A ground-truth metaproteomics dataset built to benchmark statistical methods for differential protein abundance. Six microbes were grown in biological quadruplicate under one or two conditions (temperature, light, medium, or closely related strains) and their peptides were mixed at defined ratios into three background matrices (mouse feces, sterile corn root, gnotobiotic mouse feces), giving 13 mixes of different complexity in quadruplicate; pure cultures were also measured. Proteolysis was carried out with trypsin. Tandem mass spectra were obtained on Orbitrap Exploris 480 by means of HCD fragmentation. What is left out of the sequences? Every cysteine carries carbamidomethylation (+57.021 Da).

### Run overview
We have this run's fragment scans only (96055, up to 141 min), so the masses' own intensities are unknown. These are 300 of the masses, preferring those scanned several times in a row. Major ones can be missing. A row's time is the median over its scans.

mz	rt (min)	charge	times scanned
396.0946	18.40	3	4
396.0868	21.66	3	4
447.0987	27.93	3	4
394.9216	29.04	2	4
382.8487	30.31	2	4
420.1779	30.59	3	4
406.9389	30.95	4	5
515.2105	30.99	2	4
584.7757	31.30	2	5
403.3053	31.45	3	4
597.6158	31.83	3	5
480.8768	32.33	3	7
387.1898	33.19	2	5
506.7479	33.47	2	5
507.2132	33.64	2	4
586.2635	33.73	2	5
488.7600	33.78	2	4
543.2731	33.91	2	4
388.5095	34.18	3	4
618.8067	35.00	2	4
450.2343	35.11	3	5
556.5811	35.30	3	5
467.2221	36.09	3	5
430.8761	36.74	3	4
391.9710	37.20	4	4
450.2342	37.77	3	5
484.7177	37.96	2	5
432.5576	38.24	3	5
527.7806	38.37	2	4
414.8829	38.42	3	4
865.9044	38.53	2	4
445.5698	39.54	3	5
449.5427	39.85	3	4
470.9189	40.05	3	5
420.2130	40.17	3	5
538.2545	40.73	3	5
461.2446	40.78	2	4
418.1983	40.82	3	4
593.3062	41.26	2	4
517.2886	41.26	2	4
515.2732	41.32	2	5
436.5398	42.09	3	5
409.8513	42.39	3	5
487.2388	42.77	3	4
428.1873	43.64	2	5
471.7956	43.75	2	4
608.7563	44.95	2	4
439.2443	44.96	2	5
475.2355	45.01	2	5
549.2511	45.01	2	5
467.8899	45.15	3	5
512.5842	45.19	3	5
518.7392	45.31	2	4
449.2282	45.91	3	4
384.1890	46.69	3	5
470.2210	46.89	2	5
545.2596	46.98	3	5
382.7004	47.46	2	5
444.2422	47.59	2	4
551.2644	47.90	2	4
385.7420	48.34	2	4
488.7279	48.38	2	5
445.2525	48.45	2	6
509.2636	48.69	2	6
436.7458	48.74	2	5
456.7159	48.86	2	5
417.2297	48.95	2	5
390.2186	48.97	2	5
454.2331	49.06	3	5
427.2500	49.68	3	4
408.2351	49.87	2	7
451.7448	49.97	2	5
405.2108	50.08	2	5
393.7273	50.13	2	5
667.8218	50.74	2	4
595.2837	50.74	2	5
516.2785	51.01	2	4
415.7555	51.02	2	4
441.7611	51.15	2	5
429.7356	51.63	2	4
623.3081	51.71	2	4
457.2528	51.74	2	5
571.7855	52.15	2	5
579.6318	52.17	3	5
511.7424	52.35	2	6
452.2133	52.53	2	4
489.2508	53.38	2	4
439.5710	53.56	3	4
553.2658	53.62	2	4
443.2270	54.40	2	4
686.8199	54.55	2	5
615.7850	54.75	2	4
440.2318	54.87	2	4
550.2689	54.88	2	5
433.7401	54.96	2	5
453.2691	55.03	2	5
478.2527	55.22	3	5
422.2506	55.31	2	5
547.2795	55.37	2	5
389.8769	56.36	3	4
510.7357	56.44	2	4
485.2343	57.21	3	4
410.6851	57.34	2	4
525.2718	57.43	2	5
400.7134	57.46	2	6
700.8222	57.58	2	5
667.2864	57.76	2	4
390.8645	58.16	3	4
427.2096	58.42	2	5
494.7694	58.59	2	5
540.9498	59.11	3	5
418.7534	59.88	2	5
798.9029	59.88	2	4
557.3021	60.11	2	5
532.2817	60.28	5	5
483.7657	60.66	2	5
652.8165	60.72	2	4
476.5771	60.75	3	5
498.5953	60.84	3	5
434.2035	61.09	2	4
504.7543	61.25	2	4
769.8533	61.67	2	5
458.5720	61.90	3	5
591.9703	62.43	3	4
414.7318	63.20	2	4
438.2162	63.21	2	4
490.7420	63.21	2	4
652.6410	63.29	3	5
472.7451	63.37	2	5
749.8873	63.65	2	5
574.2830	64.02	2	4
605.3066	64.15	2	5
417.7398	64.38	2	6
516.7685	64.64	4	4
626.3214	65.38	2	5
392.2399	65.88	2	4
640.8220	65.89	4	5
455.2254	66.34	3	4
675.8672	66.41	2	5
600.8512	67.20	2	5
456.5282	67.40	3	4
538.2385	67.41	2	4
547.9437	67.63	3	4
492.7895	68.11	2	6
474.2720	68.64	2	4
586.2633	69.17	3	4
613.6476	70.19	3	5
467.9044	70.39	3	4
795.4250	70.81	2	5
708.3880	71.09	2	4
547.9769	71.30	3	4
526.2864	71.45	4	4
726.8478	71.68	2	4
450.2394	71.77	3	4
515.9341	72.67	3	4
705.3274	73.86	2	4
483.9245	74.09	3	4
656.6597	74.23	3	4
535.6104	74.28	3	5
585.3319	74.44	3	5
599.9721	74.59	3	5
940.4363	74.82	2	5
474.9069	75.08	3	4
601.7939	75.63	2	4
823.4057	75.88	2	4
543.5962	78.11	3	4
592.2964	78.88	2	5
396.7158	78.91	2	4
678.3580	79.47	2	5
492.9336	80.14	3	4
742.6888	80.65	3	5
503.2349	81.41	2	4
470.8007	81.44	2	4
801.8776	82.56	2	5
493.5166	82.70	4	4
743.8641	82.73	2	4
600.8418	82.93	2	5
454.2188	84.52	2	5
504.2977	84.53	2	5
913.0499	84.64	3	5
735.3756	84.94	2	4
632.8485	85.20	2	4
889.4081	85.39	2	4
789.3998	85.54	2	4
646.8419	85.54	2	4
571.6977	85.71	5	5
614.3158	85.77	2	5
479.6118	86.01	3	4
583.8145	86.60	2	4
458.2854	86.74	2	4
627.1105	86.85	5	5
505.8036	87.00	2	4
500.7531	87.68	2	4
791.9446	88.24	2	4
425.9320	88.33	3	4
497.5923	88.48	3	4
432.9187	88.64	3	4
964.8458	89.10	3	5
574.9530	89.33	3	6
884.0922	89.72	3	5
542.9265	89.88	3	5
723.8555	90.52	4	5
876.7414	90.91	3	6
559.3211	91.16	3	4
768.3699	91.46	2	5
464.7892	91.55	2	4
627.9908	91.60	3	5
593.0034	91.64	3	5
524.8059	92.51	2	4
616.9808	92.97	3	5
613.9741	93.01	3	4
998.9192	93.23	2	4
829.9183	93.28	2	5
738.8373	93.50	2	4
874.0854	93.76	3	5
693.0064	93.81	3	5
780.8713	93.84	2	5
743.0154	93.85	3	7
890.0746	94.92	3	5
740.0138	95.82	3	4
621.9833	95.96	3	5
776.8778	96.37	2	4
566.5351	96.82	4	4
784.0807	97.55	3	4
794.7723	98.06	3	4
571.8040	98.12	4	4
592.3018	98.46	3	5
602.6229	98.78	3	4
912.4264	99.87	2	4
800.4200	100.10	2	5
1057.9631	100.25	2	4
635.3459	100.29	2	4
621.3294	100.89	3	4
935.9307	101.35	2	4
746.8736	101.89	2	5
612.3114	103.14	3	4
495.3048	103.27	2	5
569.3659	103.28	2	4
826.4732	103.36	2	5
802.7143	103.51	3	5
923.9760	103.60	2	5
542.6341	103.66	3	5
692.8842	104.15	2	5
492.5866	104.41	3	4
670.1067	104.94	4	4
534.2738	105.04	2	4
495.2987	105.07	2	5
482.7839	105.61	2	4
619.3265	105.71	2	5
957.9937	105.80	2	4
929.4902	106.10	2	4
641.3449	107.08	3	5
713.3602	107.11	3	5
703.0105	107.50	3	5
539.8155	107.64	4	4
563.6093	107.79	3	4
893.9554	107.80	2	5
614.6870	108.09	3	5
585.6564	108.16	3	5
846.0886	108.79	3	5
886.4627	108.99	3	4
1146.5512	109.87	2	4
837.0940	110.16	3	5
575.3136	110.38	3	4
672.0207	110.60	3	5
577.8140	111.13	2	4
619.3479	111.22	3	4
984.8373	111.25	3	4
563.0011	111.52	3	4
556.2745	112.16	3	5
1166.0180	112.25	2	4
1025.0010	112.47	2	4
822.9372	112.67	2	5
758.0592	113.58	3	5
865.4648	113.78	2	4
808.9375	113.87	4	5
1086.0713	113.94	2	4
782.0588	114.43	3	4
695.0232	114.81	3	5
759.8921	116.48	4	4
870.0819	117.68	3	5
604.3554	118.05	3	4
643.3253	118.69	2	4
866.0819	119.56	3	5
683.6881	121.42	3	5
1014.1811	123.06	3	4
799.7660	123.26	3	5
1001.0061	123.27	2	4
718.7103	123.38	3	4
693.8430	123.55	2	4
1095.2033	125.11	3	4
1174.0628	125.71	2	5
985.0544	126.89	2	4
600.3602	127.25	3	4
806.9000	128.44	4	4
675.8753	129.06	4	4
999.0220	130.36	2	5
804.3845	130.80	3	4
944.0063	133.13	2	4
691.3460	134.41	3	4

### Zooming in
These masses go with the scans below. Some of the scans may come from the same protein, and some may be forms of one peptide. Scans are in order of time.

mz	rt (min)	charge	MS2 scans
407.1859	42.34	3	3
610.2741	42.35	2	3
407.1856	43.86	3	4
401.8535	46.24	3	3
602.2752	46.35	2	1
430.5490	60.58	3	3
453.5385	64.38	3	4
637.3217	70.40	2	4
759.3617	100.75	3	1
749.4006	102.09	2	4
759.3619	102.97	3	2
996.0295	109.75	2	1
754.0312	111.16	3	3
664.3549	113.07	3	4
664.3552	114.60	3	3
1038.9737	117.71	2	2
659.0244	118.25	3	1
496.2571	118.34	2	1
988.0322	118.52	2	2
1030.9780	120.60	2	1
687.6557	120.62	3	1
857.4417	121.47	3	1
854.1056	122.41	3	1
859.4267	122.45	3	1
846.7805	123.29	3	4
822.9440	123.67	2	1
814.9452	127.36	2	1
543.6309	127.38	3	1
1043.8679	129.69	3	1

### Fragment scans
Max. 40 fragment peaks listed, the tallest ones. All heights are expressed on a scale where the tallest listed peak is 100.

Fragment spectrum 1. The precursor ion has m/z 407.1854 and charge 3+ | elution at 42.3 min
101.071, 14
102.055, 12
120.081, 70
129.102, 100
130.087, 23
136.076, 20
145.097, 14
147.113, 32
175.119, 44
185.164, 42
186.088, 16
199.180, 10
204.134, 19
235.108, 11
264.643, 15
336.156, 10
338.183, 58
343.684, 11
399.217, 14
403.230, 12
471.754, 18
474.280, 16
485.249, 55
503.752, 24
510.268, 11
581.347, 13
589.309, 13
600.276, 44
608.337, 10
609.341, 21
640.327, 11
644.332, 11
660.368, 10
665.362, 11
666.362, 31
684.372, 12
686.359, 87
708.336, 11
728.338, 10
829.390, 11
Candidate: M[+15.9949]DKTGADFYR
Match probability: 99%
Protein: Elongation factor G (fusA, Q1MIE4, Rhizobium johnstonii)
Ions assigned: 120.081 is Imm-F, 136.076 is Imm-Y, 175.119 is y1, 336.156 is y5^2+, 338.183 is y2, 485.249 is y3, 600.276 is y4, 728.338 is y6, 829.390 is y7

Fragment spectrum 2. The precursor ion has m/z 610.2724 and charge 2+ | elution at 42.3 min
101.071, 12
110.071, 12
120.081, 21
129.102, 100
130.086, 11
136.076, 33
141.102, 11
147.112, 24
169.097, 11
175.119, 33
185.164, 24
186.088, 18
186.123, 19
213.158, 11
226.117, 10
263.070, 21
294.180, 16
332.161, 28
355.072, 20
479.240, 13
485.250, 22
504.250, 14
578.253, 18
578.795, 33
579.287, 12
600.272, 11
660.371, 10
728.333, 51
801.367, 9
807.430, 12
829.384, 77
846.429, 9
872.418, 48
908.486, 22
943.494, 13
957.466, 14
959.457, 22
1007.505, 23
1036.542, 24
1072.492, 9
The same neutral mass as scan 1, in a different charge state and at about the same time. Recurring here: scan 1's y1, y3, y4, y6 and y7.
Candidate: M[+15.9949]DKTGADFYR
Match probability: 99%
Protein: Elongation factor G (fusA, Q1MIE4, Rhizobium johnstonii)
Ions assigned: 120.081 is Imm-F, 136.076 is Imm-Y, 175.119 is y1, 263.070 is b2, 479.240 is y8^2+, 485.250 is y3, 600.272 is y4, 728.333 is y6, 829.384 is y7, 957.466 is y8, 1072.492 is y9

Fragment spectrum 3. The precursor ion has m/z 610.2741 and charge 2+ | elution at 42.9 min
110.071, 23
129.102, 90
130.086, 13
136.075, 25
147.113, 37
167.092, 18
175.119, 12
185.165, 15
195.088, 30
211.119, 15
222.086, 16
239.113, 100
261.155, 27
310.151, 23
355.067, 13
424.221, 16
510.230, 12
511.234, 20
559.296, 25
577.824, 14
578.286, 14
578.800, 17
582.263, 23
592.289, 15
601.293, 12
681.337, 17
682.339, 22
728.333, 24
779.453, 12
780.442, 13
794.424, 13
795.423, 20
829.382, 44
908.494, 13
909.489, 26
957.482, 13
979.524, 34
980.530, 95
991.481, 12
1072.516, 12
The same neutral mass as scan 1, in a different charge state. Shared peaks include scan 1's y1, y6 and y7.
Candidate: M[+15.9949]DKTGADFYR
Match probability: 99%
Protein: Elongation factor G (fusA, Q1MIE4, Rhizobium johnstonii)
Ions assigned: 136.075 is Imm-Y, 175.119 is y1, 582.263 is y4-H2O, 728.333 is y6, 829.382 is y7, 957.482 is y8

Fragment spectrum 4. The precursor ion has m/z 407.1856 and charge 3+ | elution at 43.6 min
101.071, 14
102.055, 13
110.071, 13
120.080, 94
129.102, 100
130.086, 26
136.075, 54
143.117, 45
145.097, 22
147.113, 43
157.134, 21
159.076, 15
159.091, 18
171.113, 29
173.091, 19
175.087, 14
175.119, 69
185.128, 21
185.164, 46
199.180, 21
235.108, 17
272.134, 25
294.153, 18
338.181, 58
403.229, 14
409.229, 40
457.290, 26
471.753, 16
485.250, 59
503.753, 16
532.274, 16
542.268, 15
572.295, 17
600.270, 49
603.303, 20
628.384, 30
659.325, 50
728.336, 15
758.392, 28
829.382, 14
Same precursor as scan 1. Shared peaks include scan 1's y1, y2, y3, y6 and y7.
Candidate: M[+15.9949]DKTGADFYR
Match probability: 99%
Protein: Elongation factor G (fusA, Q1MIE4, Rhizobium johnstonii)
Ions assigned: 120.080 is Imm-F, 136.075 is Imm-Y, 175.119 is y1, 338.181 is y2, 485.250 is y3, 728.336 is y6, 829.382 is y7
Further peaks fit a co-eluting peptide: VAAAM[+15.9949]VSYPHR (3+), giving 171.113 is b2, 409.229 is y3, 572.295 is y4, 659.325 is y5, 758.392 is y6

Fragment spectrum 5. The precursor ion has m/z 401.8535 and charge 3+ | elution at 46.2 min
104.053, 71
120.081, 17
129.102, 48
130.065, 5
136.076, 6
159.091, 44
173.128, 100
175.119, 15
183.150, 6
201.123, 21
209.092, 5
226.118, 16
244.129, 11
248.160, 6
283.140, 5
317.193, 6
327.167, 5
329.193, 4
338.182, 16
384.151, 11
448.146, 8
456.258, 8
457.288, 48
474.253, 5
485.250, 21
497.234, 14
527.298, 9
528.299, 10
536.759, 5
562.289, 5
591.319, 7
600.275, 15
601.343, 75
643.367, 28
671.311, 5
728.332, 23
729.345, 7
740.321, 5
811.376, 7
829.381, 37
Compared with scan 2, the neutral mass is about 15.99 Da lighter. The peaks in common include scan 2's y1, y3, y4, y6 and y7.
Candidate: MDKTGADFYR
Match probability: 99%
Protein: Elongation factor G (fusA, Q1MIE4, Rhizobium johnstonii)
Ions assigned: 104.053 is Imm-M, 120.081 is Imm-F, 136.076 is Imm-Y, 175.119 is y1, 338.182 is y2, 485.250 is y3, 536.759 is y9^2+, 600.275 is y4, 671.311 is y5, 728.332 is y6, 811.376 is y7-H2O, 829.381 is y7

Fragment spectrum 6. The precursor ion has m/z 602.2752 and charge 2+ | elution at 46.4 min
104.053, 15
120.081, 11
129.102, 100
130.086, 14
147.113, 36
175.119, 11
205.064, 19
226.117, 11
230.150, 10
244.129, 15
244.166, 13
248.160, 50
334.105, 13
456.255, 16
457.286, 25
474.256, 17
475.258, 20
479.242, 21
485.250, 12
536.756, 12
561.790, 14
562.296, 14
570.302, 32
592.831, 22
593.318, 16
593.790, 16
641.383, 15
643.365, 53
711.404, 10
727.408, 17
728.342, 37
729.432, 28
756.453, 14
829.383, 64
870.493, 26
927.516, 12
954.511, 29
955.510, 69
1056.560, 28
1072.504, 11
Same neutral mass as scan 5, at another charge and at about the same time. The peaks in common include that scan's y1, y3, y6, y7 and y9^2+.
Candidate: MDKTGADFYR
Match probability: 99%
Protein: Elongation factor G (fusA, Q1MIE4, Rhizobium johnstonii)
Ions assigned: 104.053 is Imm-M, 120.081 is Imm-F, 175.119 is y1, 479.242 is y8^2+, 485.250 is y3, 536.756 is y9^2+, 728.342 is y6, 829.383 is y7, 1072.504 is y9
Further peaks fit a co-eluting peptide: M[+15.9949]GENIWGRPK (2+), giving 147.113 is y1, 205.064 is b2, 244.166 is y2, 334.105 is b3, 457.286 is y4, 643.365 is y5, 756.453 is y6, 870.493 is y7, 1056.560 is y9

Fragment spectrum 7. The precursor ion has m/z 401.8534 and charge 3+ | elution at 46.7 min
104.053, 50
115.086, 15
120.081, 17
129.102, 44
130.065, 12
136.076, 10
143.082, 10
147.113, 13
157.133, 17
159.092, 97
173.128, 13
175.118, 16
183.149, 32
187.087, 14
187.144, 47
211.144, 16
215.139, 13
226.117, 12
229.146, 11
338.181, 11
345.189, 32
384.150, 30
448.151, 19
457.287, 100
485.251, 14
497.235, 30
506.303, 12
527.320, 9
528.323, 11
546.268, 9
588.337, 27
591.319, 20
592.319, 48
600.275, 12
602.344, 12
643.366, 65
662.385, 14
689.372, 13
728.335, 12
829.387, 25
The same precursor as scan 5 and at about the same time. Recurring here: that scan's y1, y2, y3, y4, y6 and y7.
Candidate: MDKTGADFYR
Match probability: 99%
Protein: Elongation factor G (fusA, Q1MIE4, Rhizobium johnstonii)
Ions assigned: 104.053 is Imm-M, 120.081 is Imm-F, 136.076 is Imm-Y, 175.118 is y1, 338.181 is y2, 485.251 is y3, 600.275 is y4, 728.335 is y6, 829.387 is y7

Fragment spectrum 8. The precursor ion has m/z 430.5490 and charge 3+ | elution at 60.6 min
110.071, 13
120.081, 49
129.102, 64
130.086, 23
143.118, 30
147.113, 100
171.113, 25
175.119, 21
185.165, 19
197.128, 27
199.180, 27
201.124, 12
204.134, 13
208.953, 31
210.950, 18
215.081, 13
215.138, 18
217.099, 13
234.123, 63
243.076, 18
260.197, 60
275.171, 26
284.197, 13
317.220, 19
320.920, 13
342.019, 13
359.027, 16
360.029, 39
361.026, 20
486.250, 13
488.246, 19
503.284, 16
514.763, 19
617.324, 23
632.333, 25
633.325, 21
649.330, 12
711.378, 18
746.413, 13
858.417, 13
Candidate: NFGIM[+15.9949]AHIDAGK
Match probability: 99%
Protein: Elongation factor G (fusA, Q1MIE4, Rhizobium johnstonii)
Ions assigned: 110.071 is Imm-H, 120.081 is Imm-F, 129.102 is y1-H2O, 130.086 is y1-NH3, 147.113 is y1, 204.134 is y2, 234.123 is a2, 275.171 is y3, 486.250 is y9^2+, 503.284 is y5, 514.763 is y10^2+, 711.378 is y7, 858.417 is y8

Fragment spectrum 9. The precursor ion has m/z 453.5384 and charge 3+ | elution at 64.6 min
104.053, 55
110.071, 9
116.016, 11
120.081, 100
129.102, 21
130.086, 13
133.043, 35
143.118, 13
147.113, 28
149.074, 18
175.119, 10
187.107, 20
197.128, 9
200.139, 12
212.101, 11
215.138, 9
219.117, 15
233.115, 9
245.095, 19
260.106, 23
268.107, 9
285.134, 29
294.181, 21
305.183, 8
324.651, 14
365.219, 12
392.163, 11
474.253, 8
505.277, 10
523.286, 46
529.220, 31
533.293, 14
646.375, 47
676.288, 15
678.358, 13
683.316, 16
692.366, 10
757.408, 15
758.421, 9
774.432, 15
Candidate: FHPM[+15.9949]FCGTAFK
Match probability: 99%
Protein: Elongation factor G (fusA, Q1MIE4, Rhizobium johnstonii)
Ions assigned: 104.053 is Imm-M, 110.071 is Imm-H, 120.081 is Imm-F, 129.102 is y1-H2O, 130.086 is y1-NH3, 133.043 is Imm-C(cam), 147.113 is y1, 245.095 is internal-PM[+15.9949], 285.134 is b2, 294.181 is y2, 365.219 is y3, 392.163 is internal-PM[+15.9949]F, 505.277 is y5-H2O, 523.286 is y5, 529.220 is b4, 676.288 is b5, 683.316 is y6
Further peaks fit a co-eluting peptide: MQIDLTGK (2+), giving 260.106 is b2, 305.183 is y3, 533.293 is y5, 646.375 is y6, 774.432 is y7

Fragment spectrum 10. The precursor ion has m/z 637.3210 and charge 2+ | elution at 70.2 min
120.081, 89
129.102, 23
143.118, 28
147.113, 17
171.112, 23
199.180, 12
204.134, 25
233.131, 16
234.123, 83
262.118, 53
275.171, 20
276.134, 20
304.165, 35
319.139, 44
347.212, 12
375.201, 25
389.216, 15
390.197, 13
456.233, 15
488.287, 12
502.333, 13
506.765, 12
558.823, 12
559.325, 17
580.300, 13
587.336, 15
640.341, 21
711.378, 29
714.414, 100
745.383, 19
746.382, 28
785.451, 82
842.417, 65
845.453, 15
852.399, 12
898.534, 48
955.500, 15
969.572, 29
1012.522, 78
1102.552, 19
Against scan 8, this peptide measures about 16.00 Da lighter. The peaks in common include scan 8's y1, y2, y3 and y7. Shifted by that mass, divided by the ion's charge: that scan's y8 to 842.417, y10^2+ to 506.765.
Candidate: NFGIMAHIDAGK
Match probability: 99%
Protein: Elongation factor G (fusA, Q1MIE4, Rhizobium johnstonii)
Ions assigned: 120.081 is Imm-F, 129.102 is y1-H2O, 143.118 is internal-GI-CO, 147.113 is y1, 171.112 is internal-GI, 204.134 is y2, 234.123 is a2, 262.118 is b2, 275.171 is y3, 319.139 is b3, 390.197 is y4, 506.765 is y10^2+, 580.300 is y11^2+, 640.341 is y6, 711.378 is y7, 842.417 is y8, 955.500 is y9, 1012.522 is y10
Further peaks fit a co-eluting peptide: VGFALAPDKGLGK (2+), giving 304.165 is b3, 375.201 is b4, 488.287 is b5, 502.333 is y5, 559.325 is b6, 714.414 is y7, 785.451 is y8, 898.534 is y9, 969.572 is y10

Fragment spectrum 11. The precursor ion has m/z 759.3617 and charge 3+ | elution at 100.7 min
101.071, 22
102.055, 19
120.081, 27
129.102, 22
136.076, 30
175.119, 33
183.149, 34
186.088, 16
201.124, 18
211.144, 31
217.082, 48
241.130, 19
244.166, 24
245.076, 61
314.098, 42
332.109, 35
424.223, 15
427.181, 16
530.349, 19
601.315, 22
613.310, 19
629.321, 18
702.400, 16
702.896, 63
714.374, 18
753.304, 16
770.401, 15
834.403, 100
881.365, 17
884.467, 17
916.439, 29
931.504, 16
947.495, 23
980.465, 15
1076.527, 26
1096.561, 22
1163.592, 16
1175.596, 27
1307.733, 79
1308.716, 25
Candidate: DESLGAQWDVVEIPEDM[+15.9949]KAK
Match probability: 90%
Protein: Elongation factor G (fusA, Q1MIE4, Rhizobium johnstonii)
Ions assigned: 101.071 is Imm-Q, 102.055 is Imm-E, 129.102 is y1-H2O, 201.124 is y2-NH3, 217.082 is a2, 245.076 is b2, 314.098 is b3-H2O, 332.109 is b3, 427.181 is b4-H2O, 629.321 is y11-NH3^2+, 770.401 is y7-CH4SO, 834.403 is y7, 916.439 is y16^2+, 1076.527 is y9, 1175.596 is y10

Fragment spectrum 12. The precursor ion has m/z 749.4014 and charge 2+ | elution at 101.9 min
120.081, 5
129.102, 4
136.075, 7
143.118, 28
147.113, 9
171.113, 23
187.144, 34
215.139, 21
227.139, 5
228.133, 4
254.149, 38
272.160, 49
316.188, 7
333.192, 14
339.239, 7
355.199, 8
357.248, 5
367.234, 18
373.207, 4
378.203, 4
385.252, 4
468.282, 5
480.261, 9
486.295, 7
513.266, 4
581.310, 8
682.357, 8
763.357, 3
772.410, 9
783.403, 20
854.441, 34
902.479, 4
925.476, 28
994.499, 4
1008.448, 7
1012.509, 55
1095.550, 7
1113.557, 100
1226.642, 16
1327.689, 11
Candidate: GITITSAATTTFWK
Match probability: 99%
Protein: Elongation factor G (fusA, Q1MIE4, Rhizobium johnstonii)
Ions assigned: 120.081 is Imm-F, 129.102 is y1-H2O, 143.118 is a2, 147.113 is y1, 171.113 is b2, 187.144 is internal-IT-CO, 215.139 is internal-IT, 254.149 is b3-H2O, 272.160 is b3, 316.188 is internal-TIT, 333.192 is y2, 367.234 is b4-H2O, 373.207 is internal-ITSA, 468.282 is b5-H2O, 480.261 is y3, 486.295 is b5, 581.310 is y4, 682.357 is y5, 783.403 is y6, 854.441 is y7, 925.476 is y8, 994.499 is y9-H2O, 1012.509 is y9, 1095.550 is y10-H2O, 1113.557 is y10, 1226.642 is y11, 1327.689 is y12

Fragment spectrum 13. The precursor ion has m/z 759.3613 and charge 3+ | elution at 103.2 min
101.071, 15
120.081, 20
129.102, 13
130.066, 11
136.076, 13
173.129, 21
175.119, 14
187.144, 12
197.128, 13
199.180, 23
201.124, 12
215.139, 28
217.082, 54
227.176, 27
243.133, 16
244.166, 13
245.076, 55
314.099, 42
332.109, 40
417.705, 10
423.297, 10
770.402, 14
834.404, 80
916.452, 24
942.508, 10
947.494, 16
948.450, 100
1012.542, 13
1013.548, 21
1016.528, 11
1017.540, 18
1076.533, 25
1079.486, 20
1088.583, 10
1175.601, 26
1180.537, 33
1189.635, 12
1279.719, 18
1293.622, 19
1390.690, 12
Same precursor as scan 11, but 2 min later. Shared peaks include scan 11's b2, b3, y7, y9, y10 and y16^2+.
Candidate: DESLGAQWDVVEIPEDM[+15.9949]KAK
Match probability: 90%
Protein: Elongation factor G (fusA, Q1MIE4, Rhizobium johnstonii)
Ions assigned: 101.071 is Imm-Q, 129.102 is y1-H2O, 201.124 is y2-NH3, 215.139 is internal-EI-CO, 217.082 is a2, 243.133 is internal-EI, 245.076 is b2, 314.099 is b3-H2O, 332.109 is b3, 417.705 is y7^2+, 770.402 is y7-CH4SO, 834.404 is y7, 916.452 is y16^2+, 947.494 is y8, 1076.533 is y9, 1175.601 is y10

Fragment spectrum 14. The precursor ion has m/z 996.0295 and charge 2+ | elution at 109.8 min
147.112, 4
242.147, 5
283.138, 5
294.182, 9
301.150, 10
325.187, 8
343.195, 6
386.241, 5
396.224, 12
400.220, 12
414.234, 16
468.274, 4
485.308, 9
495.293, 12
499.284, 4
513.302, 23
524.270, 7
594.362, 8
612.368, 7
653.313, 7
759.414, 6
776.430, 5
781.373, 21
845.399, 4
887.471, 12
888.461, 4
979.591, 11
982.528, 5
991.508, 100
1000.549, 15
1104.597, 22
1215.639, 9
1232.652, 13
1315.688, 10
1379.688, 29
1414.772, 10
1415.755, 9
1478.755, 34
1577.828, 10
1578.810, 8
Candidate: LGATAVVM[+15.9949]QLPIGAETEFK
Match probability: 99%
Protein: Elongation factor G (fusA, Q1MIE4, Rhizobium johnstonii)
Ions assigned: 147.112 is y1, 242.147 is b3, 294.182 is y2, 301.150 is internal-GATA, 325.187 is b4-H2O, 343.195 is b4, 386.241 is a5, 396.224 is b5-H2O, 414.234 is b5, 485.308 is a6, 495.293 is b6-H2O, 513.302 is b6, 524.270 is y4, 594.362 is b7-H2O, 612.368 is b7, 653.313 is y5, 759.414 is b8, 781.373 is y7, 887.471 is b9, 982.528 is b10-H2O, 991.508 is y9, 1000.549 is b10, 1104.597 is y10, 1215.639 is y11-NH3, 1232.652 is y11, 1315.688 is y12-CH4SO, 1379.688 is y12, 1478.755 is y13, 1577.828 is y14

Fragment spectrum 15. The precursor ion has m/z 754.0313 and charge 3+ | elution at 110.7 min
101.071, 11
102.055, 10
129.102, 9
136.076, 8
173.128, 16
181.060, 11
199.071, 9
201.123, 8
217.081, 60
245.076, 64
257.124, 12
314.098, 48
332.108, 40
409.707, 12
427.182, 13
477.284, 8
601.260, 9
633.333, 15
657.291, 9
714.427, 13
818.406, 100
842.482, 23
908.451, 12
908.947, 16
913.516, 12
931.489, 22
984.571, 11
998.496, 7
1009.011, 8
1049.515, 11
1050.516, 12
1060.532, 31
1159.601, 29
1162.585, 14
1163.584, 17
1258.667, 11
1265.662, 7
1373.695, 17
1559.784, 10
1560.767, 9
Compared with scan 13, the neutral mass is about 15.99 Da lighter. The peaks in common include scan 13's b2 and b3. Shifted by that mass, divided by the ion's charge: that scan's y7 to 818.406, y7^2+ to 409.707, y8 to 931.489, y9 to 1060.532, y10 to 1159.601.
Candidate: DESLGAQWDVVEIPEDMKAK
Match probability: 99%
Protein: Elongation factor G (fusA, Q1MIE4, Rhizobium johnstonii)
Ions assigned: 101.071 is Imm-Q, 102.055 is Imm-E, 129.102 is y1-H2O, 201.123 is y2-NH3, 217.081 is a2, 245.076 is b2, 257.124 is internal-GAQ, 314.098 is b3-H2O, 332.108 is b3, 409.707 is y7^2+, 427.182 is b4-H2O, 477.284 is y4, 601.260 is internal-PEDMK, 818.406 is y7, 908.451 is y16^2+, 908.947 is y16^2+ 13C, 931.489 is y8, 1060.532 is y9, 1159.601 is y10, 1258.667 is y11, 1373.695 is y12, 1559.784 is y13

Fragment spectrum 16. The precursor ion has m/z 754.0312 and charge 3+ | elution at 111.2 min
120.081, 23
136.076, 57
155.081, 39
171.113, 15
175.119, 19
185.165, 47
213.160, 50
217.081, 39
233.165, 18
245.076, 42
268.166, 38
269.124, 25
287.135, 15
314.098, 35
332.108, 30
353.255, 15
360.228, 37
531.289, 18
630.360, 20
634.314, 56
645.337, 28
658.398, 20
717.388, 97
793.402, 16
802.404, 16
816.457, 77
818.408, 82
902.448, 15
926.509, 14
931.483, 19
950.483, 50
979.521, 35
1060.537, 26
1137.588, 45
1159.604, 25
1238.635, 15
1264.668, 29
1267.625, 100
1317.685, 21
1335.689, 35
The same precursor as scan 15 and at about the same time. Shared peaks include scan 15's b2, b3, y7, y8, y9 and y10.
Candidate: DESLGAQWDVVEIPEDMKAK
Match probability: 90%
Protein: Elongation factor G (fusA, Q1MIE4, Rhizobium johnstonii)
Ions assigned: 217.081 is a2, 245.076 is b2, 314.098 is b3-H2O, 332.108 is b3, 818.408 is y7, 931.483 is y8, 1060.537 is y9, 1159.604 is y10
Further peaks fit a co-eluting peptide: IVFIANPGNPTGTYVSVNEIR (3+), giving 175.119 is y1, 213.160 is b2, 360.228 is b3, 531.289 is y4, 630.360 is y5, 717.388 is y6, 816.457 is y7, 926.509 is b9, 979.521 is y8, 1137.588 is y10, 1238.635 is y11, 1335.689 is y12

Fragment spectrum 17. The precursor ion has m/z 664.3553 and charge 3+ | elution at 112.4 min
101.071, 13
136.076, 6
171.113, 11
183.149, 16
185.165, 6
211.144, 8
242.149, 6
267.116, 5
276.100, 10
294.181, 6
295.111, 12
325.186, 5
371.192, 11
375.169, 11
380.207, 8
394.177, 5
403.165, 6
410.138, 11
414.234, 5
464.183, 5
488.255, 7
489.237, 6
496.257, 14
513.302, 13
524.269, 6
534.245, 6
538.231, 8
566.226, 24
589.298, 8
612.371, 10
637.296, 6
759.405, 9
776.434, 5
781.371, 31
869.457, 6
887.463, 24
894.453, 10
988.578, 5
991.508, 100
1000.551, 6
The same neutral mass as scan 14, at another charge, but 3 min later. Shared peaks include that scan's b7, b8, b9, b10, y2, y4, y7 and y9.
Candidate: LGATAVVM[+15.9949]QLPIGAETEFK
Match probability: 99%
Protein: Elongation factor G (fusA, Q1MIE4, Rhizobium johnstonii)
Ions assigned: 101.071 is Imm-Q, 171.113 is b2, 183.149 is internal-LP-CO, 211.144 is internal-LP, 242.149 is b3, 276.100 is internal-M[+15.9949]Q, 294.181 is y2, 325.186 is b4-H2O, 371.192 is internal-IGAE, 375.169 is internal-VM[+15.9949]Q, 414.234 is b5, 488.255 is internal-VM[+15.9949]QL, 496.257 is y9^2+, 513.302 is b6, 524.269 is y4, 612.371 is b7, 759.405 is b8, 781.371 is y7, 869.457 is b9-H2O, 887.463 is b9, 894.453 is y8, 991.508 is y9, 1000.551 is b10

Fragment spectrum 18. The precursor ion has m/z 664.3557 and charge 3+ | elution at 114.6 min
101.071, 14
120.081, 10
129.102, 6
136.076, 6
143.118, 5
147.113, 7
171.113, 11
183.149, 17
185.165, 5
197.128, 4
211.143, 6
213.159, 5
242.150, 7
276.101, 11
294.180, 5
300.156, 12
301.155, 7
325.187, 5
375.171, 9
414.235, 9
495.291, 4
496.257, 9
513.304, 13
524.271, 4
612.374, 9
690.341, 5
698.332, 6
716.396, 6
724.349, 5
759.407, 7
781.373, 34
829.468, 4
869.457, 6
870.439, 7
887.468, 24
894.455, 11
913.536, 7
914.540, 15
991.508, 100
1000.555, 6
Same neutral mass as scan 14, at another charge, but 5 min later. Shared peaks include scan 14's b8, b9, b10, y1, y2, y4, y7 and y9.
Candidate: LGATAVVM[+15.9949]QLPIGAETEFK
Match probability: 99%
Protein: Elongation factor G (fusA, Q1MIE4, Rhizobium johnstonii)
Ions assigned: 101.071 is Imm-Q, 120.081 is Imm-F, 129.102 is y1-H2O, 143.118 is a2, 147.113 is y1, 171.113 is b2, 183.149 is internal-LP-CO, 211.143 is internal-LP, 242.150 is b3, 276.101 is internal-M[+15.9949]Q, 294.180 is y2, 325.187 is b4-H2O, 375.171 is internal-VM[+15.9949]Q, 414.235 is b5, 495.291 is b6-H2O, 496.257 is y9^2+, 513.304 is b6, 524.271 is y4, 612.374 is b7, 690.341 is y12^2+, 724.349 is y6, 759.407 is b8, 781.373 is y7, 869.457 is b9-H2O, 870.439 is b9-NH3, 887.468 is b9, 894.455 is y8, 991.508 is y9, 1000.555 is b10

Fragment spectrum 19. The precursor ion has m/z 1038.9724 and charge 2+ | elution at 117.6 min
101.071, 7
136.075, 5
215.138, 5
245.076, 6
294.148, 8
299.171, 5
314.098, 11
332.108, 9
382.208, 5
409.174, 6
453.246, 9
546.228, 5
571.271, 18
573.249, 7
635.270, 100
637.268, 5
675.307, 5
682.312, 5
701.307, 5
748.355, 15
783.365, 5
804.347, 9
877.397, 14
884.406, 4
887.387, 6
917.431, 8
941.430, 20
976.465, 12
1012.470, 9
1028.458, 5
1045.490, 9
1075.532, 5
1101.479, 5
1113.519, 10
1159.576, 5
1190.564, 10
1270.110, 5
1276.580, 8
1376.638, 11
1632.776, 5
Relative to scan 13, the neutral mass is about 199.13 Da lighter. Shared peaks include that scan's b2 and b3. Shifted by that mass: that scan's y7 to 635.270 (y5 here), y8 to 748.355 (y6 here), y9 to 877.397 (y7 here), y10 to 976.465 (y8 here).
Candidate: DESLGAQWDVVEIPEDM[+15.9949]K
Match probability: 99%
Protein: Elongation factor G (fusA, Q1MIE4, Rhizobium johnstonii)
Ions assigned: 101.071 is Imm-Q, 245.076 is b2, 294.148 is y2, 314.098 is b3-H2O, 332.108 is b3, 409.174 is y3, 571.271 is y5-CH4SO, 573.249 is b6, 635.270 is y5, 701.307 is b7, 748.355 is y6, 877.397 is y7, 887.387 is b8, 976.465 is y8, 1075.532 is y9, 1101.479 is b10, 1190.564 is y10, 1376.638 is y11
Further peaks fit a co-eluting peptide: TLVYCSEGSPEGFDPSLYTAGTTFDASSR (3+), giving 215.138 is b2, 682.312 is y6, 783.365 is y7, 884.406 is y8, 941.430 is y9, 1012.470 is y10, 1113.519 is y11, 1276.580 is y12

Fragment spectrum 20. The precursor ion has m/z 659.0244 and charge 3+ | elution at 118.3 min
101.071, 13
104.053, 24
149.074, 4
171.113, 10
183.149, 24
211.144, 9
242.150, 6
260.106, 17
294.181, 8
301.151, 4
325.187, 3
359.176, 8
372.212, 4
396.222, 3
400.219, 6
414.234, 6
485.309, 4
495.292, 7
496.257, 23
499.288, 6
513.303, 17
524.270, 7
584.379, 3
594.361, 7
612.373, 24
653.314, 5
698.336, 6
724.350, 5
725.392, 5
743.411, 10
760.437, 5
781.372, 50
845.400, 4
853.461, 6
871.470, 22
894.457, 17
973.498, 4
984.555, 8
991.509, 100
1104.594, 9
Against scan 17, the neutral mass is about 15.99 Da lighter. Shared peaks include scan 17's b6, b7, y2, y4, y7, y8, y9 and y9^2+. Moved by the same mass: scan 17's b8 to 743.411, b9 to 871.470, b10 to 984.555.
Candidate: LGATAVVMQLPIGAETEFK
Match probability: 99%
Protein: Elongation factor G (fusA, Q1MIE4, Rhizobium johnstonii)
Ions assigned: 101.071 is Imm-Q, 104.053 is Imm-M, 171.113 is b2, 183.149 is internal-LP-CO, 211.144 is internal-LP, 242.150 is b3, 260.106 is internal-MQ, 294.181 is y2, 301.151 is internal-GATA, 325.187 is b4-H2O, 359.176 is internal-VMQ, 396.222 is b5-H2O, 414.234 is b5, 485.309 is a6, 495.292 is b6-H2O, 496.257 is y9^2+, 513.303 is b6, 524.270 is y4, 584.379 is a7, 594.361 is b7-H2O, 612.373 is b7, 653.314 is y5, 724.350 is y6, 743.411 is b8, 781.372 is y7, 853.461 is b9-H2O, 871.470 is b9, 894.457 is y8, 973.498 is y9-H2O, 984.555 is b10, 991.509 is y9, 1104.594 is y10

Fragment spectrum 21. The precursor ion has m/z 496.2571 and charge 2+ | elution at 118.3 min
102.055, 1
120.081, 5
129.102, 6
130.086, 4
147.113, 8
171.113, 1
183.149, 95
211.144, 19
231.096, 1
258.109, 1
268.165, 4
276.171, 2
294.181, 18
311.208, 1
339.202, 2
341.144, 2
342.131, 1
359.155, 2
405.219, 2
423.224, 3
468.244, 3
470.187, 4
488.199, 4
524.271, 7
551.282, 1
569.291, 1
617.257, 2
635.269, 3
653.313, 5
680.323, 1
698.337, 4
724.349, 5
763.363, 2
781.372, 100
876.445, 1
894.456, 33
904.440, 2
Against scan 20, the neutral mass is about 983.55 Da lighter. Shared peaks include that scan's y2, y4, y5, y6, y7 and y8.
Candidate: PIGAETEFK
Match probability: 99%
Protein: Elongation factor G (fusA, Q1MIE4, Rhizobium johnstonii)
Ions assigned: 102.055 is Imm-E, 120.081 is Imm-F, 129.102 is y1-H2O, 130.086 is y1-NH3, 147.113 is y1, 171.113 is internal-IG, 183.149 is a2, 211.144 is b2, 231.096 is internal-ET, 258.109 is internal-GAE, 268.165 is b3, 276.171 is y2-H2O, 294.181 is y2, 311.208 is a4, 339.202 is b4, 359.155 is internal-GAET, 423.224 is y3, 468.244 is b5, 524.271 is y4, 551.282 is b6-H2O, 569.291 is b6, 653.313 is y5, 680.323 is b7-H2O, 698.337 is b7, 724.349 is y6, 763.363 is y7-H2O, 781.372 is y7, 876.445 is y8-H2O, 894.456 is y8

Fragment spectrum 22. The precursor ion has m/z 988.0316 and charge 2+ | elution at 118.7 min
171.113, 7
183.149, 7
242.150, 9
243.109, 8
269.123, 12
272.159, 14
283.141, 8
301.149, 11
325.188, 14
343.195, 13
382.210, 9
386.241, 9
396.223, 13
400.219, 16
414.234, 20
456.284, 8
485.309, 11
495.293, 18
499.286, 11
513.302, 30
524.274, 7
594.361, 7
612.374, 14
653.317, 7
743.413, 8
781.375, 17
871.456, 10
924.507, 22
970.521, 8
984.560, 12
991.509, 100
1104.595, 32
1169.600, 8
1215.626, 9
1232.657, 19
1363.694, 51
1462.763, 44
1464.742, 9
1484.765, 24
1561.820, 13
The same neutral mass as scan 20, in a different charge state and at about the same time. Shared peaks include scan 20's b7, b8, b10, y4, y5, y7, y9 and y10.
Candidate: LGATAVVMQLPIGAETEFK
Match probability: 99%
Protein: Elongation factor G (fusA, Q1MIE4, Rhizobium johnstonii)
Ions assigned: 171.113 is b2, 242.150 is b3, 272.159 is internal-TAV, 301.149 is internal-GATA, 325.188 is b4-H2O, 343.195 is b4, 386.241 is a5, 396.223 is b5-H2O, 414.234 is b5, 485.309 is a6, 495.293 is b6-H2O, 513.302 is b6, 524.274 is y4, 594.361 is b7-H2O, 612.374 is b7, 653.317 is y5, 743.413 is b8, 781.375 is y7, 984.560 is b10, 991.509 is y9, 1104.595 is y10, 1215.626 is y11-NH3, 1232.657 is y11, 1363.694 is y12, 1462.763 is y13, 1561.820 is y14

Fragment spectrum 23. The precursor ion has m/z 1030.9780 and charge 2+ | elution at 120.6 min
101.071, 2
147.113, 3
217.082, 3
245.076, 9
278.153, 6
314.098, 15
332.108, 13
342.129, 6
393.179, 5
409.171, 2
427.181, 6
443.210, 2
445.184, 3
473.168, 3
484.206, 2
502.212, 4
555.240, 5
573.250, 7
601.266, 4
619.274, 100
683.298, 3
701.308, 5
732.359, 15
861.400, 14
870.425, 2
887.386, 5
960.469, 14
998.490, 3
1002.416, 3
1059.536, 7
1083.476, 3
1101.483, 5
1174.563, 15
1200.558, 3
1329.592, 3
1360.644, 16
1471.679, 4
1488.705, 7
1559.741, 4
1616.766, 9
Relative to scan 19, this peptide measures about 15.99 Da lighter. The peaks in common include that scan's b2, b3, b6, b7, b8 and b10. Moved by the same mass: scan 19's y2 to 278.153, y3 to 393.179, y5 to 619.274, y6 to 732.359, y7 to 861.400.
Candidate: DESLGAQWDVVEIPEDMK
Match probability: 99%
Protein: Elongation factor G (fusA, Q1MIE4, Rhizobium johnstonii)
Ions assigned: 101.071 is Imm-Q, 147.113 is y1, 217.082 is a2, 245.076 is b2, 278.153 is y2, 314.098 is b3-H2O, 332.108 is b3, 342.129 is internal-PED, 393.179 is y3, 427.181 is b4-H2O, 443.210 is internal-DVVE, 473.168 is internal-PEDM, 484.206 is b5-H2O, 502.212 is b5, 555.240 is b6-H2O, 573.250 is b6, 601.266 is y5-H2O, 619.274 is y5, 683.298 is b7-H2O, 701.308 is b7, 732.359 is y6, 861.400 is y7, 887.386 is b8, 960.469 is y8, 1002.416 is b9, 1059.536 is y9, 1083.476 is b10-H2O, 1101.483 is b10, 1174.563 is y10, 1200.558 is b11, 1329.592 is b12, 1360.644 is y11, 1471.679 is y12-NH3, 1488.705 is y12, 1559.741 is y13, 1616.766 is y14

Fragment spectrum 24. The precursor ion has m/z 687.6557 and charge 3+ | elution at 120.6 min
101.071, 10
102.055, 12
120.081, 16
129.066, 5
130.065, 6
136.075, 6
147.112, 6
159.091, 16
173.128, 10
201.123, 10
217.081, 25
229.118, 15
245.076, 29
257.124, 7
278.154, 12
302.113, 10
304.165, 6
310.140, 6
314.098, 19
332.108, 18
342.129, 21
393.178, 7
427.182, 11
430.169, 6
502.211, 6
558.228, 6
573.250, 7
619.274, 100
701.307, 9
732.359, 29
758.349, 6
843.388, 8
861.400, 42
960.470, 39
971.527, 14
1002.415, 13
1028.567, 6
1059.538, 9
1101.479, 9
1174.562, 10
The same neutral mass as scan 23, in a different charge state and at about the same time. The peaks in common include scan 23's y2, y3, y5, y6, y7, y8, y9 and y10.
Candidate: DESLGAQWDVVEIPEDMK
Match probability: 99%
Protein: Elongation factor G (fusA, Q1MIE4, Rhizobium johnstonii)
Ions assigned: 101.071 is Imm-Q, 102.055 is Imm-E, 129.066 is internal-GA, 147.112 is y1, 159.091 is Imm-W, 173.128 is internal-SL-CO, 201.123 is internal-SL, 217.081 is a2, 229.118 is internal-VE, 245.076 is b2, 257.124 is internal-GAQ, 278.154 is y2, 302.113 is internal-WD, 310.140 is y5^2+, 314.098 is b3-H2O, 332.108 is b3, 342.129 is internal-PED, 393.178 is y3, 427.182 is b4-H2O, 430.169 is internal-QWD, 502.211 is b5, 573.250 is b6, 619.274 is y5, 701.307 is b7, 732.359 is y6, 843.388 is y7-H2O, 861.400 is y7, 960.470 is y8, 1002.415 is b9, 1059.538 is y9, 1101.479 is b10, 1174.562 is y10

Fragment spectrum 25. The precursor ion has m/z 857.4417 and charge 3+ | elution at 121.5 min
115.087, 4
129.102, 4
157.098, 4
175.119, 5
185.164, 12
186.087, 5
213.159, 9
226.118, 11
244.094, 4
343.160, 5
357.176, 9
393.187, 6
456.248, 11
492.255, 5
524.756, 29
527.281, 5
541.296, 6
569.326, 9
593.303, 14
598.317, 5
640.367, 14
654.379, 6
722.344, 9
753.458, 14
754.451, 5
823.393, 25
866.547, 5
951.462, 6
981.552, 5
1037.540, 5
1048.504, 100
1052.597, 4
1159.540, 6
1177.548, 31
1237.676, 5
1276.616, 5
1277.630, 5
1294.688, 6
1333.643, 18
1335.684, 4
Candidate: VLDGAIALLDANAGVEPQTETVW[+31.9898]R
Match probability: 90%
Protein: Elongation factor G (fusA, Q1MIE4, Rhizobium johnstonii)
Ions assigned: 129.102 is internal-GV-CO, 157.098 is internal-GV, 175.119 is y1, 185.164 is a2, 186.087 is internal-AN, 213.159 is b2, 226.118 is internal-PQ, 244.094 is internal-DGA, 357.176 is internal-LDGA, 393.187 is y2, 456.248 is b5, 492.255 is y3, 524.756 is y8^2+, 569.326 is b6, 593.303 is y4, 640.367 is b7, 722.344 is y5, 753.458 is b8, 823.393 is y6, 951.462 is y7, 981.552 is b10, 1048.504 is y8, 1052.597 is b11, 1159.540 is y9-H2O, 1177.548 is y9, 1237.676 is b13, 1276.616 is y10, 1277.630 is y10 13C, 1294.688 is b14, 1333.643 is y11

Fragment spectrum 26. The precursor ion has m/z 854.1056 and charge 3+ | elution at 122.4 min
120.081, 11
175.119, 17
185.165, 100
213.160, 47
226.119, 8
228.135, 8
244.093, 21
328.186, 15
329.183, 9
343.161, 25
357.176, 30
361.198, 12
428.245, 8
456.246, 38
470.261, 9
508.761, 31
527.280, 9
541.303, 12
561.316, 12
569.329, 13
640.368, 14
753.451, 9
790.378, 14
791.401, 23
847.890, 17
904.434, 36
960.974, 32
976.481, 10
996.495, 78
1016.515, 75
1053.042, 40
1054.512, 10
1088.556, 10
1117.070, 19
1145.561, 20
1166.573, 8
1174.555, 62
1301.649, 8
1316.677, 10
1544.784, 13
Relative to scan 25, the neutral mass is about 10.01 Da lighter. The peaks in common include that scan's b2, b5, b6, b7, b8 and y1.
Candidate: VLDGAIALLDANAGVEPQTETVWR + a sodium ion in place of a proton (+21.982 Da) (site open)
Match probability: 90%
Protein: Elongation factor G (fusA, Q1MIE4, Rhizobium johnstonii)
Ions assigned: 175.119 is y1, 185.165 is a2, 213.160 is b2, 226.119 is internal-PQ, 228.135 is internal-AGV, 244.093 is internal-DGA, 328.186 is b3, 357.176 is internal-LDGA, 361.198 is y2, 456.246 is b5, 508.761 is y8^2+, 561.316 is y4, 569.329 is b6, 640.368 is b7, 753.451 is b8, 791.401 is y6, 847.890 is y15^2+, 904.434 is y16^2+, 960.974 is y17^2+, 996.495 is y18^2+, 1016.515 is y8, 1053.042 is y19^2+, 1088.556 is y20^2+, 1117.070 is y21^2+, 1145.561 is y9, 1301.649 is y11, 1316.677 is b14, 1544.784 is b16

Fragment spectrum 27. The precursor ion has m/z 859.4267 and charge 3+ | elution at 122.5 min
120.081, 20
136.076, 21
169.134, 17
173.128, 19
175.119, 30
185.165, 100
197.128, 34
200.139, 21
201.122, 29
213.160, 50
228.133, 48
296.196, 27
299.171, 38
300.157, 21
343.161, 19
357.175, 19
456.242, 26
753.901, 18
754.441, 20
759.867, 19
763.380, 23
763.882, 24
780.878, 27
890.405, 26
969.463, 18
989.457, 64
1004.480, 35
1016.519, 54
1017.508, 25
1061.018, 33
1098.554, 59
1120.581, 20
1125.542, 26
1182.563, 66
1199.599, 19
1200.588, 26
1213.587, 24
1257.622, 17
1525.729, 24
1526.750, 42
Candidate: VLDGAIALLDANAGVEPQTETVWR with a calcium ion in place of two protons (+37.947 Da) (unlocalised)
Match probability: 40%
Other possibilities: none of these (confidence 60%)
Protein: Elongation factor G (fusA, Q1MIE4, Rhizobium johnstonii), if the peptide is right
Ions assigned: 175.119 is y1, 185.165 is a2, 213.160 is b2, 228.133 is internal-AGV, 357.175 is internal-LDGA, 456.242 is b5, 1004.480 is y18^2+, 1016.519 is y8, 1061.018 is y19^2+, 1182.563 is y22^2+, 1257.622 is b13-H2O

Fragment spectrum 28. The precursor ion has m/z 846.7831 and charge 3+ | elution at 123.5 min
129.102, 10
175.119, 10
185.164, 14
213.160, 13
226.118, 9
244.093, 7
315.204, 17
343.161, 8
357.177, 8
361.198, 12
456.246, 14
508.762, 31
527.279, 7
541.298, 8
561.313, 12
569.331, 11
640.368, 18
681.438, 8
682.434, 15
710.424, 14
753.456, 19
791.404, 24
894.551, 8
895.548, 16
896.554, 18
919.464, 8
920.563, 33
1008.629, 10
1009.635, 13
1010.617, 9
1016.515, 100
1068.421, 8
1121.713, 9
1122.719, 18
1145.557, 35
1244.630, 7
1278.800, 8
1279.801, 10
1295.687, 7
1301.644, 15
Compared with scan 26, the neutral mass is about 21.97 Da lighter. The peaks in common include scan 26's y1, y2, y4, y6, y8, y8^2+, y9 and y11.
Candidate: VLDGAIALLDANAGVEPQTETVWR
Match probability: 99%
Protein: Elongation factor G (fusA, Q1MIE4, Rhizobium johnstonii)
Ions assigned: 175.119 is y1, 185.164 is a2, 213.160 is b2, 226.118 is internal-PQ, 244.093 is internal-DGA, 357.177 is internal-LDGA, 361.198 is y2, 456.246 is b5, 508.762 is y8^2+, 561.313 is y4, 569.331 is b6, 640.368 is b7, 753.456 is b8, 791.404 is y6, 919.464 is y7, 1016.515 is y8, 1145.557 is y9, 1244.630 is y10, 1301.644 is y11

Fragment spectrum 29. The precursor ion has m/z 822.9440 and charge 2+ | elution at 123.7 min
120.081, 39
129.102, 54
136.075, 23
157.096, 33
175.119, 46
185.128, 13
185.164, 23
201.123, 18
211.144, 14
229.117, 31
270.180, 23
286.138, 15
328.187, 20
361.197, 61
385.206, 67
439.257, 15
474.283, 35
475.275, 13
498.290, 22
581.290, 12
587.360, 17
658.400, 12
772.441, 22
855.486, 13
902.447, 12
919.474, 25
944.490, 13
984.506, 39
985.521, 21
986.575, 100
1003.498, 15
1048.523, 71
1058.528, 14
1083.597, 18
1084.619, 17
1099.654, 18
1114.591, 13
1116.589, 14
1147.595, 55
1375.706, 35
Candidate: GVIDLVEM[+15.9949]NALIWR
Match probability: 99%
Protein: Elongation factor G (fusA, Q1MIE4, Rhizobium johnstonii)
Ions assigned: 129.102 is a2, 157.096 is b2, 175.119 is y1, 185.128 is internal-AL, 201.123 is internal-ID-CO, 229.117 is internal-ID, 270.180 is b3, 328.187 is internal-VID, 361.197 is y2, 385.206 is b4, 474.283 is y3, 498.290 is b5, 587.360 is y4, 658.400 is y5, 772.441 is y6, 902.447 is y7-NH3, 919.474 is y7, 1048.523 is y8, 1058.528 is b10, 1083.597 is y9-CH4SO, 1147.595 is y9, 1375.706 is y11

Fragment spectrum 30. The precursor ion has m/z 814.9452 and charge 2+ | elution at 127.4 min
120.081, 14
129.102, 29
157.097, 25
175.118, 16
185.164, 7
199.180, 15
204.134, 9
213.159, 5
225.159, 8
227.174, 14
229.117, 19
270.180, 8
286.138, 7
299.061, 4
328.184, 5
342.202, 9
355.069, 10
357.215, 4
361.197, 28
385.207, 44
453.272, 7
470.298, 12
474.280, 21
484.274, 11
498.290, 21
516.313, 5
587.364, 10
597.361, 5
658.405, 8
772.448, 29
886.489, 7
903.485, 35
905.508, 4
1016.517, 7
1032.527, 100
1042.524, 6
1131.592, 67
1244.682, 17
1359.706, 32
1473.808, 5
Relative to scan 29, this peptide measures about 16.00 Da lighter. Shared peaks include that scan's b4, b5, y1, y2, y3, y4, y5 and y6. Moved by the same mass: that scan's b10 to 1042.524, y7 to 903.485, y8 to 1032.527, y9 to 1131.592, y11 to 1359.706.
Candidate: GVIDLVEMNALIWR
Match probability: 99%
Protein: Elongation factor G (fusA, Q1MIE4, Rhizobium johnstonii)
Ions assigned: 129.102 is a2, 157.097 is b2, 175.118 is y1, 185.164 is internal-VI-CO, 199.180 is internal-LI-CO, 213.159 is internal-VI, 227.174 is internal-LI, 229.117 is internal-ID, 270.180 is b3, 328.184 is internal-VID, 342.202 is internal-IDL, 357.215 is a4, 361.197 is y2, 385.207 is b4, 470.298 is a5, 474.280 is y3, 498.290 is b5, 587.364 is y4, 597.361 is b6, 658.405 is y5, 772.448 is y6, 903.485 is y7, 1032.527 is y8, 1042.524 is b10, 1131.592 is y9, 1244.682 is y10, 1359.706 is y11

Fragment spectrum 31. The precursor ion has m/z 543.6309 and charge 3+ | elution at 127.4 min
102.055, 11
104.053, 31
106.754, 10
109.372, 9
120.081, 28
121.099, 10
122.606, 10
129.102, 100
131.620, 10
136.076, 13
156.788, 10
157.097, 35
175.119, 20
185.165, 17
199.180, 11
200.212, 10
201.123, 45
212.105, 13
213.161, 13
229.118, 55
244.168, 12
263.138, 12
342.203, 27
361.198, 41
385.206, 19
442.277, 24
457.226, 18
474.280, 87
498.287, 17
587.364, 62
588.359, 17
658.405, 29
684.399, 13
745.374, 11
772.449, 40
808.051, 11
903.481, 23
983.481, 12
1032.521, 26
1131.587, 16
Same neutral mass as scan 30, at another charge and at about the same time. Recurring here: scan 30's y2, y3, y4, y5, y6, y7, y8 and y9.
Candidate: GVIDLVEMNALIWR
Match probability: 99%
Protein: Elongation factor G (fusA, Q1MIE4, Rhizobium johnstonii)
Ions assigned: 102.055 is Imm-E, 104.053 is Imm-M, 129.102 is a2, 157.097 is b2, 175.119 is y1, 185.165 is internal-VI-CO, 201.123 is internal-ID-CO, 213.161 is internal-VI, 229.118 is internal-ID, 342.203 is internal-IDL, 361.198 is y2, 385.206 is b4, 457.226 is internal-DLVE, 474.280 is y3, 498.287 is b5, 587.364 is y4, 658.405 is y5, 772.449 is y6, 903.481 is y7, 1032.521 is y8, 1131.587 is y9

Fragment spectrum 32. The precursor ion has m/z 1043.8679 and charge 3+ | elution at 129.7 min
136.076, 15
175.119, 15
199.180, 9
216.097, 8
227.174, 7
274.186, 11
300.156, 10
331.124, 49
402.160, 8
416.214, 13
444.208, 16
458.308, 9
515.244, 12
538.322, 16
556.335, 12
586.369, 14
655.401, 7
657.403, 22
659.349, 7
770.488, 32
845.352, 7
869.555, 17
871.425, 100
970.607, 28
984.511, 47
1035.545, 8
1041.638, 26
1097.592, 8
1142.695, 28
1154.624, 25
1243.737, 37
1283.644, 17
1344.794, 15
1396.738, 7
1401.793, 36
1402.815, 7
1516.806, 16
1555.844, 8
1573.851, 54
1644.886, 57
Candidate: LIETVVDIDEAATEAYLEGILPDNEQIR
Match probability: 90%
Protein: Elongation factor G (fusA, Q1MIE4, Rhizobium johnstonii)
Ions assigned: 136.076 is Imm-Y, 175.119 is y1, 199.180 is a2, 227.174 is b2, 300.156 is internal-LEG, 538.322 is b5-H2O, 556.335 is b5, 655.401 is b6, 659.349 is y5, 871.425 is y7, 984.511 is y8, 1097.592 is y9, 1154.624 is y10, 1283.644 is y11, 1396.738 is y12
Further peaks fit a co-eluting peptide: TNDIAGDGTTTATVLAQAIVR (2+), giving 216.097 is b2, 274.186 is y2, 331.124 is b3, 444.208 is b4, 458.308 is y4, 515.244 is b5, 586.369 is y5, 657.403 is y6, 770.488 is y7, 869.555 is y8, 970.607 is y9, 1041.638 is y10, 1142.695 is y11, 1243.737 is y12, 1573.851 is y16, 1644.886 is y17

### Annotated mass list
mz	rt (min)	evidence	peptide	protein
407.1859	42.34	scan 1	M[+15.9949]DKTGADFYR	fusA
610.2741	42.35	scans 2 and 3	M[+15.9949]DKTGADFYR	fusA
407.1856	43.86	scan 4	M[+15.9949]DKTGADFYR	fusA
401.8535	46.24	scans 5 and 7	MDKTGADFYR	fusA
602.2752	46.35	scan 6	MDKTGADFYR	fusA
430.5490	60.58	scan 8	NFGIM[+15.9949]AHIDAGK	fusA
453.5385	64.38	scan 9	FHPM[+15.9949]FCGTAFK	fusA
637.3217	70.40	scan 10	NFGIMAHIDAGK	fusA
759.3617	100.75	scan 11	DESLGAQWDVVEIPEDM[+15.9949]KAK	fusA
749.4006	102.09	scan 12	GITITSAATTTFWK	fusA
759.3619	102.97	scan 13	DESLGAQWDVVEIPEDM[+15.9949]KAK	fusA
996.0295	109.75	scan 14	LGATAVVM[+15.9949]QLPIGAETEFK	fusA
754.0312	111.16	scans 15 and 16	DESLGAQWDVVEIPEDMKAK	fusA
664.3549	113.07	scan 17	LGATAVVM[+15.9949]QLPIGAETEFK	fusA
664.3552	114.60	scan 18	LGATAVVM[+15.9949]QLPIGAETEFK	fusA
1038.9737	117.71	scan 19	DESLGAQWDVVEIPEDM[+15.9949]K	fusA
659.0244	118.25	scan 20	LGATAVVMQLPIGAETEFK	fusA
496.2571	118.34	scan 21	PIGAETEFK	fusA
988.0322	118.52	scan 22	LGATAVVMQLPIGAETEFK	fusA
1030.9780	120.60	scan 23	DESLGAQWDVVEIPEDMK	fusA
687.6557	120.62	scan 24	DESLGAQWDVVEIPEDMK	fusA
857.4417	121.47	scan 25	VLDGAIALLDANAGVEPQTETVW[+31.9898]R	fusA
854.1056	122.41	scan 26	VLDGAIALLDANAGVEPQTETVWR plus a sodium ion in place of a proton (+21.982 Da), site not determined	fusA
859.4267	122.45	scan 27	VLDGAIALLDANAGVEPQTETVWR with a calcium ion in place of two protons (+37.947 Da) (unlocalised) (only a guess)	fusA, if the peptide is right
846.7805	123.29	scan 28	VLDGAIALLDANAGVEPQTETVWR	fusA
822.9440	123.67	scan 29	GVIDLVEM[+15.9949]NALIWR	fusA
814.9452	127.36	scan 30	GVIDLVEMNALIWR	fusA
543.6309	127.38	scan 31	GVIDLVEMNALIWR	fusA
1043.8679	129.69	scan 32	LIETVVDIDEAATEAYLEGILPDNEQIR	fusA

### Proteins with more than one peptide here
- Scans 1, 2, 3, 4, 5, 6, 7, 8, 9, 10, 11, 12, 13, 14, 15, 16, 17, 18, 19, 20, 21, 22, 23, 24, 25, 26, 28, 29, 30, 31 and 32: 11 peptides of Elongation factor G (fusA, Q1MIE4, Rhizobium johnstonii). These scans cover residues 12-23, 60-73, 103-126, 142-151, 160-212, 220-247 and 259-269 of its 699 residues. Scan 27 may belong here too.